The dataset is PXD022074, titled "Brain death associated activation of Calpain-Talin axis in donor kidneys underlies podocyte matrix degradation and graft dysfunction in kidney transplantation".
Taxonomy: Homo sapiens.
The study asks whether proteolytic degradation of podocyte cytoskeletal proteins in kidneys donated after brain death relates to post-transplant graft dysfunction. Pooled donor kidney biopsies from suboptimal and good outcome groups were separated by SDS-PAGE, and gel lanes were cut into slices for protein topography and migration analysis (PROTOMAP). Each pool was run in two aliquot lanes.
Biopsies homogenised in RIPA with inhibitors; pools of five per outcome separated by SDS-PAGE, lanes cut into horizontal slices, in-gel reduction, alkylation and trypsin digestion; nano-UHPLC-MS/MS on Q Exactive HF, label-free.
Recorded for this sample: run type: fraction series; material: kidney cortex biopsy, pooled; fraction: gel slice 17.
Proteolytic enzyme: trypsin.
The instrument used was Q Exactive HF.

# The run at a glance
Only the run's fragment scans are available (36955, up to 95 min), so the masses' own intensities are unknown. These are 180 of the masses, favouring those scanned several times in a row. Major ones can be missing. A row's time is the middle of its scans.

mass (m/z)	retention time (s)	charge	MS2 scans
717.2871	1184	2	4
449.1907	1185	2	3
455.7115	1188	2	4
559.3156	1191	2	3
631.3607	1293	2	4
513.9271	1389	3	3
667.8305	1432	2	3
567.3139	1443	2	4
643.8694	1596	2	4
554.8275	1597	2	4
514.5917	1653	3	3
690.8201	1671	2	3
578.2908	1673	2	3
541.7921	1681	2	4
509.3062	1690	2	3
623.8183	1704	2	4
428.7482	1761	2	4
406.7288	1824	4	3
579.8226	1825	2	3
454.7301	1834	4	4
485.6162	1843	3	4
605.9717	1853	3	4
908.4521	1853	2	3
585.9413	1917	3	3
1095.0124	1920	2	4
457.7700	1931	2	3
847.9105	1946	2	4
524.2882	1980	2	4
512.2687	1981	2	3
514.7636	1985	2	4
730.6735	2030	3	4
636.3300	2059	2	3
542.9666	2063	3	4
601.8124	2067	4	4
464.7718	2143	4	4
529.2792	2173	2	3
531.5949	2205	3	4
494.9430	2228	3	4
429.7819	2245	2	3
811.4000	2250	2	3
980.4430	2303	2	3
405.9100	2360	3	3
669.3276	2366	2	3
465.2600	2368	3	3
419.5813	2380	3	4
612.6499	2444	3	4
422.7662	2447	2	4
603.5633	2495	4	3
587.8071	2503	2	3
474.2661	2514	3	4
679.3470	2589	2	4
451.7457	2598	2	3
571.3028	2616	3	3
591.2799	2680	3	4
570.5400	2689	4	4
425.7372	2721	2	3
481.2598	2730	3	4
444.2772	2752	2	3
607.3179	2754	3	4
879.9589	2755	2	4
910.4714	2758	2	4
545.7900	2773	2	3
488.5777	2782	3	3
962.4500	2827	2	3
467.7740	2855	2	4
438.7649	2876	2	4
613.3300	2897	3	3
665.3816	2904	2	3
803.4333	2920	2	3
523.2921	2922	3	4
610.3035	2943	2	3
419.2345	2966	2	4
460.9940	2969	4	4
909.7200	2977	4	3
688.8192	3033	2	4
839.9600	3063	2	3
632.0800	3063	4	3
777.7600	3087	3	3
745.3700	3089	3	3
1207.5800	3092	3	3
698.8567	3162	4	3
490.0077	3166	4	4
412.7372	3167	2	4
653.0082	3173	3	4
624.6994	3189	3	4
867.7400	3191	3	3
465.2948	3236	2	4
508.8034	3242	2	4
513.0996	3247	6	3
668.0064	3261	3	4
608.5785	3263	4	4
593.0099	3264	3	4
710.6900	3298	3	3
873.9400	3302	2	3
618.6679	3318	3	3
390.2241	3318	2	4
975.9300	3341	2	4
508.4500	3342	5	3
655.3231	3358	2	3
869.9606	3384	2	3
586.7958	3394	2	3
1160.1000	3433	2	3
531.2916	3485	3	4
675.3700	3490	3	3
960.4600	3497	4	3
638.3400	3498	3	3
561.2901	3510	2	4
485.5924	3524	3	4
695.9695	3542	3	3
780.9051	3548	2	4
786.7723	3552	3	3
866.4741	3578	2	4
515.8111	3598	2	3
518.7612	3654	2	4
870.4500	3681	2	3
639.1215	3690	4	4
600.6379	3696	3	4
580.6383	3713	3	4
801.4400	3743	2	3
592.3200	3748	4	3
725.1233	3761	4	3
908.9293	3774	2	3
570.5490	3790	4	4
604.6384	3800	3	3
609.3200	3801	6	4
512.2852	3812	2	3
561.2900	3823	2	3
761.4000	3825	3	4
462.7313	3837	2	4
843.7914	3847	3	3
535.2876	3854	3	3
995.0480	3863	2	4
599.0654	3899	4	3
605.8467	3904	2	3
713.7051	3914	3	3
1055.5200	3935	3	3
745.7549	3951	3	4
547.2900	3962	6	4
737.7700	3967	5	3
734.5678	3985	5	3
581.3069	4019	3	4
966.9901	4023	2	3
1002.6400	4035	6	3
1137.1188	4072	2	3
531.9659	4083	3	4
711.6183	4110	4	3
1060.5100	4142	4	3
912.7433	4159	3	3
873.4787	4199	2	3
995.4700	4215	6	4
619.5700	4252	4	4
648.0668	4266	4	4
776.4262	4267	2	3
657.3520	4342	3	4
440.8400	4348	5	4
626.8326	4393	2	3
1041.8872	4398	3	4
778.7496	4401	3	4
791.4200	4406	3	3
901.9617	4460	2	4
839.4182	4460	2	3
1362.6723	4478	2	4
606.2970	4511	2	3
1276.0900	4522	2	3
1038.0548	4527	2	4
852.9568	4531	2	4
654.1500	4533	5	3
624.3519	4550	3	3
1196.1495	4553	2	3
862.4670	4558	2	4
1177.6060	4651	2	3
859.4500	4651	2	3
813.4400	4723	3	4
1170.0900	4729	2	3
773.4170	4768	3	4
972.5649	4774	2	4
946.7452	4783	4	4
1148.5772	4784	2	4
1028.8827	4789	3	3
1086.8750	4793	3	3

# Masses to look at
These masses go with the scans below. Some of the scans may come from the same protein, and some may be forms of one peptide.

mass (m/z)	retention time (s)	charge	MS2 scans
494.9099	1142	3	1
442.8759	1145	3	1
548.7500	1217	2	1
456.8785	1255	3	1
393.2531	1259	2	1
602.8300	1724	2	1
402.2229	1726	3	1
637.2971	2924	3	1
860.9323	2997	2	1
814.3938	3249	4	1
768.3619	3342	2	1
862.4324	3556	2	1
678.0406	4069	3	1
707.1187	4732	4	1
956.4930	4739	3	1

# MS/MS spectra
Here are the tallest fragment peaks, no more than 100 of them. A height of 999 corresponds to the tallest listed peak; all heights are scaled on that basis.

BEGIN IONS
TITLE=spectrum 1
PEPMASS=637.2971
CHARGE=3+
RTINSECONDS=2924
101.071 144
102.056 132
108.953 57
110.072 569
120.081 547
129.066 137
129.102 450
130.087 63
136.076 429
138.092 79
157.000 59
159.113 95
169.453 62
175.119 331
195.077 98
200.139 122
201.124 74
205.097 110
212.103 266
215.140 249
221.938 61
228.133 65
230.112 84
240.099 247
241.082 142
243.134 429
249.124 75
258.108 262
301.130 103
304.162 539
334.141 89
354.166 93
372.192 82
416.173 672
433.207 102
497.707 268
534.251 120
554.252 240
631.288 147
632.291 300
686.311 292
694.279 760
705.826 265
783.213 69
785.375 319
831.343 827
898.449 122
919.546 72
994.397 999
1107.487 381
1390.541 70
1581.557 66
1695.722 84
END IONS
Putative peptide: QELEFGVIYHC[+57.0215]TEER [almost certain]
From: Inositol monophosphatase 2 (IMPA2, O14732)
Assigned peaks: 101.071 [a1+]; 102.056 [imm. E]; 110.072 [imm. H]; 120.081 [imm. F]; 136.076 [imm. Y]; 175.119 [y1+]; 205.097 [internal-FG]; 215.140 [internal-EL-CO]; 230.112 [a2+]; 240.099 [b2-H2O+]; 241.082 [b2-NH3+]; 243.134 [internal-EL]; 258.108 [b2+]; 301.130 [internal-YH]; 304.162 [y2+]; 334.141 [internal-EFG]; 354.166 [b3-NH3+]; 416.173 [y6++]; 433.207 [y3+]; 497.707 [y7++]; 534.251 [y4+]; 554.252 [y8++]; 631.288 [precursor-H2O+++]; 632.291 [y10++]; 686.311 [b6-H2O+]; 694.279 [y5+]; 705.826 [y11++]; 785.375 [b7-H2O+]; 831.343 [y6+]; 994.397 [y7+]; 1107.487 [y8+]

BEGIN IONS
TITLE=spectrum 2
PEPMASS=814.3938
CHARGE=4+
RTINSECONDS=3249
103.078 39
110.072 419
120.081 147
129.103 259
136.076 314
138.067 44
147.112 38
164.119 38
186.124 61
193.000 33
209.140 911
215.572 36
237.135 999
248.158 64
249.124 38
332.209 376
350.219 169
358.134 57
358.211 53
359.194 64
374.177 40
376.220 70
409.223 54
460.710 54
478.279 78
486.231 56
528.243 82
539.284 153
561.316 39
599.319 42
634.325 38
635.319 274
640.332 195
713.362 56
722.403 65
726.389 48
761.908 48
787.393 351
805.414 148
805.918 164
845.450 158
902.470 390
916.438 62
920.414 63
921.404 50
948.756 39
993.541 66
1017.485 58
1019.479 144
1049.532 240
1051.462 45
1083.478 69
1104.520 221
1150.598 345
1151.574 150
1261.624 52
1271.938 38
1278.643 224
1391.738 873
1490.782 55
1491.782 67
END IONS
Putative peptide: VGKDSFGNDYIENLKQNDISTEFTYQTK [highly likely]
From: Ribokinase (RBKS, Q9H477)
Assigned peaks: 120.081 [imm. F]; 129.103 [a2+]; 136.076 [imm. Y]; 147.112 [y1+]; 248.158 [y2+]; 358.134 [internal-QND]; 358.211 [y3-H2O+]; 359.194 [y3-NH3+]; 376.220 [y3+]; 460.710 [b9++]; 486.231 [internal-KQND]; 539.284 [y4+]; 634.325 [b6+]; 640.332 [y5+]; 787.393 [y6+]; 916.438 [y7+]; 920.414 [b9+]; 1017.485 [y8+]; 1019.479 [b18++]; 1083.478 [b10+]; 1104.520 [y9+]
Apparently also in the isolation window: HVLQTFGPIPEFSR/2 at m/z 814.43, with 237.135 [b2+]; 350.219 [b3+]; 409.223 [y3+]; 478.279 [b4+]; 635.319 [y5+]; 726.389 [b6+]; 845.450 [y7+]; 902.470 [y8+]; 1278.643 [y11+]; 1391.738 [y12+]

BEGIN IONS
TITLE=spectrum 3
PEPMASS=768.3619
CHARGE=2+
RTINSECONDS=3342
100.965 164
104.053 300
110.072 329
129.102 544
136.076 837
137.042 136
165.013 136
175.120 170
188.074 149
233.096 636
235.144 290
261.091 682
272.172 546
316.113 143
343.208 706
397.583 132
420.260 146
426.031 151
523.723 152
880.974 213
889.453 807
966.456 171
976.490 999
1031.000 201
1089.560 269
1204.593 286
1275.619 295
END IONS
Putative peptide: MEADLSGFNIDAPR [almost certain]
From: Sideroflexin-2 (SFXN2, Q96NB2)
Assigned peaks: 104.053 [imm. M]; 175.120 [y1+]; 233.096 [a2+]; 261.091 [b2+]; 272.172 [y2+]; 316.113 [internal-EAD]; 343.208 [y3+]; 889.453 [y8+]; 976.490 [y9+]; 1089.560 [y10+]; 1204.593 [y11+]; 1275.619 [y12+]

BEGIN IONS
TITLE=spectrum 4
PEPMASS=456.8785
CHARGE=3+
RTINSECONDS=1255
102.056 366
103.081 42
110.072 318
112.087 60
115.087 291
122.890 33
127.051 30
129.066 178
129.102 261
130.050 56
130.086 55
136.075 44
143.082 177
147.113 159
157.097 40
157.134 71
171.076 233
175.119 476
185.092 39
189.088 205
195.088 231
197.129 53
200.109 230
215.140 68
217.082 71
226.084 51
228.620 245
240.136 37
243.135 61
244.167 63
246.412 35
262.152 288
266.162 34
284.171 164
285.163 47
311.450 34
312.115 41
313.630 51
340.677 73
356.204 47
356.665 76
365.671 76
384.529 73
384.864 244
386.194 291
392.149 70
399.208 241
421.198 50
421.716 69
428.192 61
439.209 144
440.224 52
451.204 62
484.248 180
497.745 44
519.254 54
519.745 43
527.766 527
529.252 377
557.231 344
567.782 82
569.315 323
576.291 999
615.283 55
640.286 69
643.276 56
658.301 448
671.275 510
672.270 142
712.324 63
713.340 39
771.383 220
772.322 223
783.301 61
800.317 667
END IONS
Putative peptide: [+42.0106]-DRNENEIGHSR [about even]
From: Sideroflexin-2 (SFXN2, Q96NB2), if the peptide is right
Assigned peaks: 102.056 [imm. E]; 110.072 [imm. H]; 112.087 [imm. R-NH3]; 130.050 [a1+]; 175.119 [y1+]; 200.109 [y3++]; 228.620 [y4++]; 262.152 [y2+]; 285.163 [y5++]; 340.677 [y6-H2O++]; 392.149 [b6-NH3++]; 399.208 [y3+]; 428.192 [b3+]; 439.209 [y4-NH3+]; 451.204 [precursor-NH3+++]; 557.231 [b4+]; 569.315 [y5+]; 643.276 [a5+]; 671.275 [b5+]; 772.322 [a6+]; 783.301 [b6-NH3+]; 800.317 [b6+]

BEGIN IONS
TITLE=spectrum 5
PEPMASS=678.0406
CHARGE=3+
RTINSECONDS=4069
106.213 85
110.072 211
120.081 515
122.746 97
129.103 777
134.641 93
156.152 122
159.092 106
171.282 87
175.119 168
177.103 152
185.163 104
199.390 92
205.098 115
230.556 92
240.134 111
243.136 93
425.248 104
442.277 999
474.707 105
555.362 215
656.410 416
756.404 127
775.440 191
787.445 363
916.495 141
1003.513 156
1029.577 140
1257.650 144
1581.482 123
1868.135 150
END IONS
Putative peptide: GFITEKVPMLEMTLPGLR [almost certain]
From: Sulfotransferase 1B1 (SULT1B1, O43704)
Assigned peaks: 120.081 [imm. F]; 175.119 [y1+]; 177.103 [a2+]; 205.098 [b2+]; 243.136 [internal-LE]; 425.248 [y4-NH3+]; 442.277 [y4+]; 555.362 [y5+]; 656.410 [y6+]; 775.440 [b7+]; 787.445 [y7+]; 916.495 [y8+]; 1029.577 [y9+]

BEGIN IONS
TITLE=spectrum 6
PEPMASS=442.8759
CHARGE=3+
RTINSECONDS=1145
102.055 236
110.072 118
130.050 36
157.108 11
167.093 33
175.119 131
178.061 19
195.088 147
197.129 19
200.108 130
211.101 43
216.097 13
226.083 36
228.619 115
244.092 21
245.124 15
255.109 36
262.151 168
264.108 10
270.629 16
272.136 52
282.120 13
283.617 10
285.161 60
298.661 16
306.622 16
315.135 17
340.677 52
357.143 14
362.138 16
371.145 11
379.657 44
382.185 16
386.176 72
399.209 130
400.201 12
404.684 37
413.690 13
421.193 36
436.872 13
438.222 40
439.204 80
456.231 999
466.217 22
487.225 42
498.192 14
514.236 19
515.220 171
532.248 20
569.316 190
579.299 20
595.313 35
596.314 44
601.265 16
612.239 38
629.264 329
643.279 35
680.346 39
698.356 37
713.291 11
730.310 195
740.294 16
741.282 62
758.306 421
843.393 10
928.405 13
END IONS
Putative peptide: DRNENEIGHSR [almost certain]
From: Sideroflexin-2 (SFXN2, Q96NB2)
Assigned peaks: 102.055 [imm. E]; 110.072 [imm. H]; 157.108 [y1-H2O+]; 167.093 [internal-GH-CO]; 175.119 [y1+]; 195.088 [internal-GH]; 200.108 [y3++]; 216.097 [internal-NE-CO]; 226.083 [internal-NE-H2O]; 228.619 [y4++]; 244.092 [internal-NE]; 245.124 [y2-NH3+]; 255.109 [b2-NH3+]; 262.151 [y2+]; 264.108 [internal-GHS-H2O]; 272.136 [b2+]; 282.120 [internal-GHS]; 285.161 [y5++]; 306.622 [b5-NH3++]; 315.135 [b5++]; 340.677 [y6-H2O++]; 371.145 [b6-NH3++]; 379.657 [b6++]; 382.185 [y3-NH3+]; 386.176 [b3+]; 399.209 [y3+]; 436.872 [precursor-H2O+++]; 438.222 [y4-H2O+]; 439.204 [y4-NH3+]; 456.231 [y4+]; 487.225 [a4+]; 498.192 [b4-NH3+]; 514.236 [internal-RNEN]; 515.220 [b4+]; 569.316 [y5+]; 601.265 [a5+]; 612.239 [b5-NH3+]; 629.264 [b5+]; 680.346 [y6-H2O+]; 698.356 [y6+]; 730.310 [a6+]; 740.294 [b6-H2O+]; 741.282 [b6-NH3+]; 758.306 [b6+]; 928.405 [b8+]

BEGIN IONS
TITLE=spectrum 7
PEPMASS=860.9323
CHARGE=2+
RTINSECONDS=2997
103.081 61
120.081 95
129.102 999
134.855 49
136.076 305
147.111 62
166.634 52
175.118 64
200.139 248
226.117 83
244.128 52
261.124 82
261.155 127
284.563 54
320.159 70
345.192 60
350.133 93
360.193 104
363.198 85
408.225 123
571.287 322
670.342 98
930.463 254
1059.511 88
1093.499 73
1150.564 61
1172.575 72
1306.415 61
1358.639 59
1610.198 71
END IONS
Putative peptide: AKYGELEPYVYFNK [almost certain]
From: Sideroflexin-2 (SFXN2, Q96NB2)
Assigned peaks: 120.081 [imm. F]; 129.102 [y1-H2O+]; 136.076 [imm. Y]; 147.111 [y1+]; 200.139 [b2+]; 244.128 [y2-NH3+]; 261.155 [y2+]; 345.192 [b3-H2O+]; 350.133 [internal-YGE]; 363.198 [b3+]; 408.225 [y3+]; 571.287 [y4+]; 670.342 [y5+]; 930.463 [y7+]; 1059.511 [y8+]; 1150.564 [b10+]; 1172.575 [y9+]; 1358.639 [y11+]

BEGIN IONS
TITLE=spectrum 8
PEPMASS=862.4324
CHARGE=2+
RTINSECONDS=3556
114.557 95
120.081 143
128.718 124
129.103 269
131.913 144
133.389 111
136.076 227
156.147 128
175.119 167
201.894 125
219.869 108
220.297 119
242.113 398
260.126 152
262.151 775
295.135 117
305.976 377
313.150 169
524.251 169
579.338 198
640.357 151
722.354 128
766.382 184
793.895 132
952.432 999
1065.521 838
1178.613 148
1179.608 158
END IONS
Putative peptide: SATANTILGEEIFDSR [almost certain]
From: GTPase IMAP family member 7 (GIMAP7, Q8NHV1)
Assigned peaks: 120.081 [imm. F]; 175.119 [y1+]; 242.113 [b3-H2O+]; 260.126 [b3+]; 262.151 [y2+]; 313.150 [b4-H2O+]; 524.251 [y4+]; 766.382 [y6+]; 952.432 [y8+]; 1065.521 [y9+]; 1178.613 [y10+]; 1179.608 [y10+ M+1]

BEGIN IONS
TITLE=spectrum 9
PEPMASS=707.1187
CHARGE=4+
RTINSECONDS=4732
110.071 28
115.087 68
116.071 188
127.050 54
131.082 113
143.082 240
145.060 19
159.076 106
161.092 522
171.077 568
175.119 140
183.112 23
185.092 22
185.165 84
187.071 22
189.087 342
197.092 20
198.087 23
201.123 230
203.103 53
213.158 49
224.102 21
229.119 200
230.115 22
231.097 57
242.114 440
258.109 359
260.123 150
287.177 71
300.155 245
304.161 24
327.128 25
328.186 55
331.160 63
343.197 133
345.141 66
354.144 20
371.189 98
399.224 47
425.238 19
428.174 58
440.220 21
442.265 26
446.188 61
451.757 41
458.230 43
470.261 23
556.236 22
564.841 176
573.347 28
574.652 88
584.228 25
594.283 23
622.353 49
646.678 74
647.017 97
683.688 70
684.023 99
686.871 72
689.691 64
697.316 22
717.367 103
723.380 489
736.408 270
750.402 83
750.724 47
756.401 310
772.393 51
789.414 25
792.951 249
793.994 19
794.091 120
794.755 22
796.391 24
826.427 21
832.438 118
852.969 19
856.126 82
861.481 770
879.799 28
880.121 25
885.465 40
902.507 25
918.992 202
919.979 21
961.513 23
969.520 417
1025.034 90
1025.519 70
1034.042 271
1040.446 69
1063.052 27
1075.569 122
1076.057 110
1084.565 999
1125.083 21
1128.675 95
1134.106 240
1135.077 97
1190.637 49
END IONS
Putative peptide: TSAADLVTETDHLVEDLIISELRER [almost certain]
From: Inositol monophosphatase 2 (IMPA2, O14732)
Assigned peaks: 110.071 [imm. H]; 115.087 [internal-AA-CO]; 131.082 [internal-SA-CO]; 143.082 [internal-AA]; 159.076 [internal-SA]; 161.092 [a2+]; 171.077 [b2-H2O+]; 175.119 [y1+]; 183.112 [internal-VT-H2O]; 185.165 [internal-LV-CO]; 187.071 [internal-AD]; 189.087 [b2+]; 201.123 [internal-VT]; 203.103 [internal-TE-CO]; 213.158 [internal-LV]; 229.119 [internal-DL]; 230.115 [internal-SAA]; 231.097 [internal-TE]; 242.114 [b3-H2O+]; 258.109 [internal-AAD]; 260.123 [b3+]; 287.177 [y4++]; 300.155 [internal-ADL]; 304.161 [y2+]; 328.186 [internal-DLV]; 331.160 [b4+]; 345.141 [internal-SAAD]; 354.144 [internal-TDH]; 399.224 [internal-ADLV]; 428.174 [b5-H2O+]; 446.188 [b5+]; 451.757 [y7++]; 564.841 [y9++]; 573.347 [y4+]; 574.652 [y14+++]; 622.353 [y10++]; 646.678 [y16+++]; 647.017 [y16+++ M+1]; 686.871 [y11++]; 689.691 [y17+++]; 723.380 [y18+++]; 736.408 [y12++]; 756.401 [y19+++]; 772.393 [y6-NH3+]; 789.414 [y6+]; 792.951 [y13++]; 794.091 [y20+++]; 832.438 [y21+++]; 852.969 [y14-NH3++]; 856.126 [y22+++]; 861.481 [y14++]; 879.799 [y23+++]; 902.507 [y7+]; 918.992 [y15++]; 969.520 [y16++]; 1025.034 [y17-H2O++]; 1025.519 [y17-NH3++]; 1034.042 [y17++]; 1075.569 [y18-H2O++]; 1076.057 [y18-NH3++]; 1084.565 [y18++]; 1125.083 [y19-H2O++]; 1128.675 [y9+]; 1134.106 [y19++]; 1190.637 [y20++]

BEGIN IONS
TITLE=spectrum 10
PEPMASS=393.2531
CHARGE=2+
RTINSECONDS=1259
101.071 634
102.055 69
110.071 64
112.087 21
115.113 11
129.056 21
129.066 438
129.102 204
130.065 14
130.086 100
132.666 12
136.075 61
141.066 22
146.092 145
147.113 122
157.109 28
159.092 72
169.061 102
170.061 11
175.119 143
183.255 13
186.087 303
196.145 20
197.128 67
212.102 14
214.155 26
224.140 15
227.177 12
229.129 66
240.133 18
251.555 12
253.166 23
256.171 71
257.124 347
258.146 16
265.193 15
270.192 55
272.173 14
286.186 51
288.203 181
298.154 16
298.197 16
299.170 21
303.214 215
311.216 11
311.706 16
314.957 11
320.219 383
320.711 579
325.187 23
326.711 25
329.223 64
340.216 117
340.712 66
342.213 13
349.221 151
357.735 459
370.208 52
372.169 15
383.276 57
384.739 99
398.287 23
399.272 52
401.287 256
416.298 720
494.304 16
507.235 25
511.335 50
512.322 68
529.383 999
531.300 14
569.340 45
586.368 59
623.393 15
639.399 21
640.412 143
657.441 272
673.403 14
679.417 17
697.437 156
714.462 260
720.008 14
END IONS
Putative peptide: AGQIIRK [almost certain]
From: Inositol monophosphatase 2 (IMPA2, O14732)
Assigned peaks: 101.071 [a2+]; 112.087 [imm. R-NH3]; 129.066 [b2+]; 129.102 [y1-H2O+]; 130.086 [y1-NH3+]; 147.113 [y1+]; 186.087 [internal-GQ]; 227.177 [internal-II]; 229.129 [a3+]; 257.124 [b3+]; 265.193 [y4++]; 270.192 [internal-IR]; 286.186 [y2-NH3+]; 299.170 [internal-GQI]; 303.214 [y2+]; 320.711 [y5-NH3++]; 329.223 [y5++]; 342.213 [a4+]; 349.221 [y6-NH3++]; 357.735 [y6++]; 370.208 [b4+]; 383.276 [internal-IIR]; 384.739 [precursor-NH3++]; 398.287 [y3-H2O+]; 399.272 [y3-NH3+]; 416.298 [y3+]; 511.335 [internal-QIIR]; 529.383 [y4+]; 639.399 [b6+]; 640.412 [y5-NH3+]; 657.441 [y5+]; 697.437 [y6-NH3+]; 714.462 [y6+]

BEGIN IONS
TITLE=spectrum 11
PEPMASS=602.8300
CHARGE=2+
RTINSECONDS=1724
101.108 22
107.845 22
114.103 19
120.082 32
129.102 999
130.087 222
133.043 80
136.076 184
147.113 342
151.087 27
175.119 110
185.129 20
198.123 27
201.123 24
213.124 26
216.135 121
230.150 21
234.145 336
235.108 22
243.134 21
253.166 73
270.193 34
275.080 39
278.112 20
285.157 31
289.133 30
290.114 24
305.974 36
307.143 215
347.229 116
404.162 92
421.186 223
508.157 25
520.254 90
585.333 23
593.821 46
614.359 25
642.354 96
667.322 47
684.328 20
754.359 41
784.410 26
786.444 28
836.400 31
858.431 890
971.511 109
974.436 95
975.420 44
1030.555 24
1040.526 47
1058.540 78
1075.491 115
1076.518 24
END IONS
Putative peptide: LRVSGETDLSK [almost certain]
From: Inositol monophosphatase 2 (IMPA2, O14732)
Assigned peaks: 101.108 [imm. K]; 129.102 [y1-H2O+]; 130.087 [y1-NH3+]; 147.113 [y1+]; 201.123 [internal-LS]; 216.135 [y2-H2O+]; 234.145 [y2+]; 253.166 [b2-NH3+]; 270.193 [b2+]; 347.229 [y3+]; 593.821 [precursor-H2O++]; 614.359 [a6+]; 642.354 [b6+]; 836.400 [y8+]; 858.431 [b8+]; 971.511 [b9+]; 1030.555 [a10+]; 1058.540 [b10+]

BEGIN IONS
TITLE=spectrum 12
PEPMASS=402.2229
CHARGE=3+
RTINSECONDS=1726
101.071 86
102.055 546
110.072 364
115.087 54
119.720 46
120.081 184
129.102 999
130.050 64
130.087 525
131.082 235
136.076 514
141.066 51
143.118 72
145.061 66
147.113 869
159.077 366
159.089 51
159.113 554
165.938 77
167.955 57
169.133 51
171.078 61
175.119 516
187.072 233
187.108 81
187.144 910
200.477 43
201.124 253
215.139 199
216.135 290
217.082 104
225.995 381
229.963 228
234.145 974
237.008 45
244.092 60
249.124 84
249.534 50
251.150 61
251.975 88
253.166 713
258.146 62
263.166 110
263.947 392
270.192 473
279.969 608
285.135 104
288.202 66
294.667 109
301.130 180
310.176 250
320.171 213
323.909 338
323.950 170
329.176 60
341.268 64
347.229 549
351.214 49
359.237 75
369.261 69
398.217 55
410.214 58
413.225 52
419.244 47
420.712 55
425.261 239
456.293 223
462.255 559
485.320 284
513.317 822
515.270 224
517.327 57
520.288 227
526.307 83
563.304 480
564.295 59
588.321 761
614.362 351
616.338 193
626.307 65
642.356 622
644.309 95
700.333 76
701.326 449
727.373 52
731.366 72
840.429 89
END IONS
Same neutral mass as scan 11, in a different charge state and at about the same time. Shared peaks include scan 11's b2+, b6+, y1+, y2+ and y3+.
Putative peptide: LRVSGETDLSK [almost certain]
From: Inositol monophosphatase 2 (IMPA2, O14732)
Assigned peaks: 102.055 [imm. E]; 129.102 [y1-H2O+]; 130.087 [y1-NH3+]; 147.113 [y1+]; 216.135 [y2-H2O+]; 234.145 [y2+]; 253.166 [b2-NH3+]; 270.192 [b2+]; 341.268 [a3+]; 347.229 [y3+]; 369.261 [b3+]; 420.712 [b8-H2O++]; 456.293 [b4+]; 462.255 [y4+]; 485.320 [a5+]; 513.317 [b5+]; 563.304 [y5+]; 614.362 [a6+]; 642.356 [b6+]; 840.429 [b8-H2O+]

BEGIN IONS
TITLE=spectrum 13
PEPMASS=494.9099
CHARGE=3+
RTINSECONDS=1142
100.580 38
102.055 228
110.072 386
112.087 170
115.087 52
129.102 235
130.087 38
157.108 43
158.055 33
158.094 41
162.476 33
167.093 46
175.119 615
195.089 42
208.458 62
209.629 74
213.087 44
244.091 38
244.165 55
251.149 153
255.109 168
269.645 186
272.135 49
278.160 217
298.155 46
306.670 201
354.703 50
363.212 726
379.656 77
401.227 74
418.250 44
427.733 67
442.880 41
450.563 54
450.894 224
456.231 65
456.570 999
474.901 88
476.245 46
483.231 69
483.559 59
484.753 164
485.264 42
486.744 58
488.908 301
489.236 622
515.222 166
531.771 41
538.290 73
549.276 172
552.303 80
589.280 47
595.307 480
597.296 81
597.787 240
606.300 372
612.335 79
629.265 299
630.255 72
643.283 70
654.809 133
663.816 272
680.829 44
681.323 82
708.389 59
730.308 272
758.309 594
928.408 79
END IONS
Compared with scan 6, this peptide measures about 156.10 Da heavier. The peaks in common include that scan's b2+, b4+, b5+, b6+, b6++, b8+ and y1+. Shifted by that mass, divided by the ion's charge: scan 6's y2+ to 418.250 (y3+ here), y3++ to 278.160 (y4++ here), y4+ to 612.335 (y5+ here), y4++ to 306.670 (y5++ here), y5++ to 363.212 (y6++ here).
Putative peptide: DRNENEIGHSRR [almost certain]
From: Sideroflexin-2 (SFXN2, Q96NB2)
Assigned peaks: 102.055 [imm. E]; 110.072 [imm. H]; 112.087 [imm. R-NH3]; 157.108 [y1-H2O+]; 158.094 [y1-NH3+]; 167.093 [internal-GH-CO]; 175.119 [y1+]; 195.089 [internal-GH]; 209.629 [y3++]; 244.091 [internal-NE]; 255.109 [b2-NH3+]; 269.645 [y4-NH3++]; 272.135 [b2+]; 278.160 [y4++]; 298.155 [y5-NH3++]; 306.670 [y5++]; 354.703 [y6-NH3++]; 363.212 [y6++]; 379.656 [b6++]; 401.227 [y3-NH3+]; 418.250 [y3+]; 427.733 [y7++]; 456.570 [y11+++]; 476.245 [y8-NH3++]; 484.753 [y8++]; 488.908 [precursor-H2O+++]; 489.236 [precursor-NH3+++]; 515.222 [b4+]; 538.290 [y4-NH3+]; 549.276 [y9++]; 595.307 [y5-NH3+]; 597.296 [y10-H2O++]; 597.787 [y10-NH3++]; 606.300 [y10++]; 612.335 [y5+]; 629.265 [b5+]; 654.809 [b11++]; 708.389 [y6-NH3+]; 730.308 [a6+]; 758.309 [b6+]; 928.408 [b8+]

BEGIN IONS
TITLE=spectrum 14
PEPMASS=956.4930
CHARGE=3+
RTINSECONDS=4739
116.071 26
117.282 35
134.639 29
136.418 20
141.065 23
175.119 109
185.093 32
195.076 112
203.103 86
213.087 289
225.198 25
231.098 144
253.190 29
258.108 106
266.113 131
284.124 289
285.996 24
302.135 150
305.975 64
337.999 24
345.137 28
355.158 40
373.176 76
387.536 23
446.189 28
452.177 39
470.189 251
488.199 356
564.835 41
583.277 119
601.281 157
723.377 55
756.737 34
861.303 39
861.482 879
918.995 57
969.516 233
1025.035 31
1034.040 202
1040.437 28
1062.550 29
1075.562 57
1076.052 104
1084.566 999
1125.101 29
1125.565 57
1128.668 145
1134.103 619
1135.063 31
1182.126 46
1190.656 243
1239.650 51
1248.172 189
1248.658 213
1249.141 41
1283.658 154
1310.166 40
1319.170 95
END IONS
Relative to scan 9, the neutral mass is about 42.01 Da heavier. The peaks in common include scan 9's y9++, y14++, y15++, y16++, y17++, y18++, y19++ and y20++. Moved by the same mass: that scan's b2+ to 231.098, b3+ to 302.135, b4+ to 373.176, b5+ to 488.199.
Putative peptide: [+42.0106]-TSAADLVTETDHLVEDLIISELRER [highly likely]
From: Inositol monophosphatase 2 (IMPA2, O14732)
Assigned peaks: 116.071 [a1+]; 175.119 [y1+]; 203.103 [a2+]; 213.087 [b2-H2O+]; 231.098 [b2+]; 258.108 [internal-AAD]; 284.124 [b3-H2O+]; 302.135 [b3+]; 355.158 [b4-H2O+]; 373.176 [b4+]; 470.189 [b5-H2O+]; 488.199 [b5+]; 564.835 [y9++]; 583.277 [b6-H2O+]; 601.281 [b6+]; 861.482 [y14++]; 918.995 [y15++]; 969.516 [y16++]; 1025.035 [y17-H2O++]; 1034.040 [y17++]; 1075.562 [y18-H2O++]; 1076.052 [y18-NH3++]; 1084.566 [y18++]; 1125.101 [y19-H2O++]; 1128.668 [y9+]; 1134.103 [y19++]; 1182.126 [y20-NH3++]; 1190.656 [y20++]; 1239.650 [y21-NH3++]; 1248.172 [y21++]; 1283.658 [y22++]; 1310.166 [y23-H2O++]; 1319.170 [y23++]

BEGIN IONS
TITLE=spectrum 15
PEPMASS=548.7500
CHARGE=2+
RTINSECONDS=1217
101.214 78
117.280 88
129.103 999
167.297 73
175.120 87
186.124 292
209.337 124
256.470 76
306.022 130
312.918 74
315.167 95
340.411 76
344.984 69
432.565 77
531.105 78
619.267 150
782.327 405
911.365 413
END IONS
Putative peptide: GKEYGEEER [almost certain]
From: DnaJ homolog subfamily C member 25 (DNAJC25, Q9H1X3)
Assigned peaks: 175.120 [y1+]; 186.124 [b2+]; 315.167 [b3+]; 619.267 [y5+]; 782.327 [y6+]; 911.365 [y7+]

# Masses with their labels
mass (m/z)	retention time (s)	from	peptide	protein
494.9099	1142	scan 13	DRNENEIGHSRR	SFXN2
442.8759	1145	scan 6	DRNENEIGHSR	SFXN2
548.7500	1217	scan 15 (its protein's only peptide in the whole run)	GKEYGEEER	DNAJC25 (rests on one peptide)
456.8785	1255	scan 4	[+42.0106]-DRNENEIGHSR (uncertain)	SFXN2, if the peptide is right
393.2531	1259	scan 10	AGQIIRK	IMPA2
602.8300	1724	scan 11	LRVSGETDLSK	IMPA2
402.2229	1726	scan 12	LRVSGETDLSK	IMPA2
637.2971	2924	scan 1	QELEFGVIYHC[+57.0215]TEER	IMPA2
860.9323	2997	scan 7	AKYGELEPYVYFNK	SFXN2
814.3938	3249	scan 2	VGKDSFGNDYIENLKQNDISTEFTYQTK	RBKS
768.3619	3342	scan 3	MEADLSGFNIDAPR	SFXN2
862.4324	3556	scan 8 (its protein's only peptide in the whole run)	SATANTILGEEIFDSR	GIMAP7 (rests on one peptide)
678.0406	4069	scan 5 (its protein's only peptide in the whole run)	GFITEKVPMLEMTLPGLR	SULT1B1 (rests on one peptide)
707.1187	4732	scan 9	TSAADLVTETDHLVEDLIISELRER	IMPA2
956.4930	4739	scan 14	[+42.0106]-TSAADLVTETDHLVEDLIISELRER	IMPA2

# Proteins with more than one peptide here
- Scans 1, 9, 10, 11, 12 and 14: 4 peptides of Inositol monophosphatase 2 (IMPA2, O14732). These scans cover residues 30-36, 48-72, 126-140 and 157-167 of its 288 residues.
- Scans 3, 6, 7 and 13: 4 peptides of Sideroflexin-2 (SFXN2, Q96NB2). These scans cover residues 1-14, 208-219 and 307-320 of its 322 residues. Scan 4 may belong here too.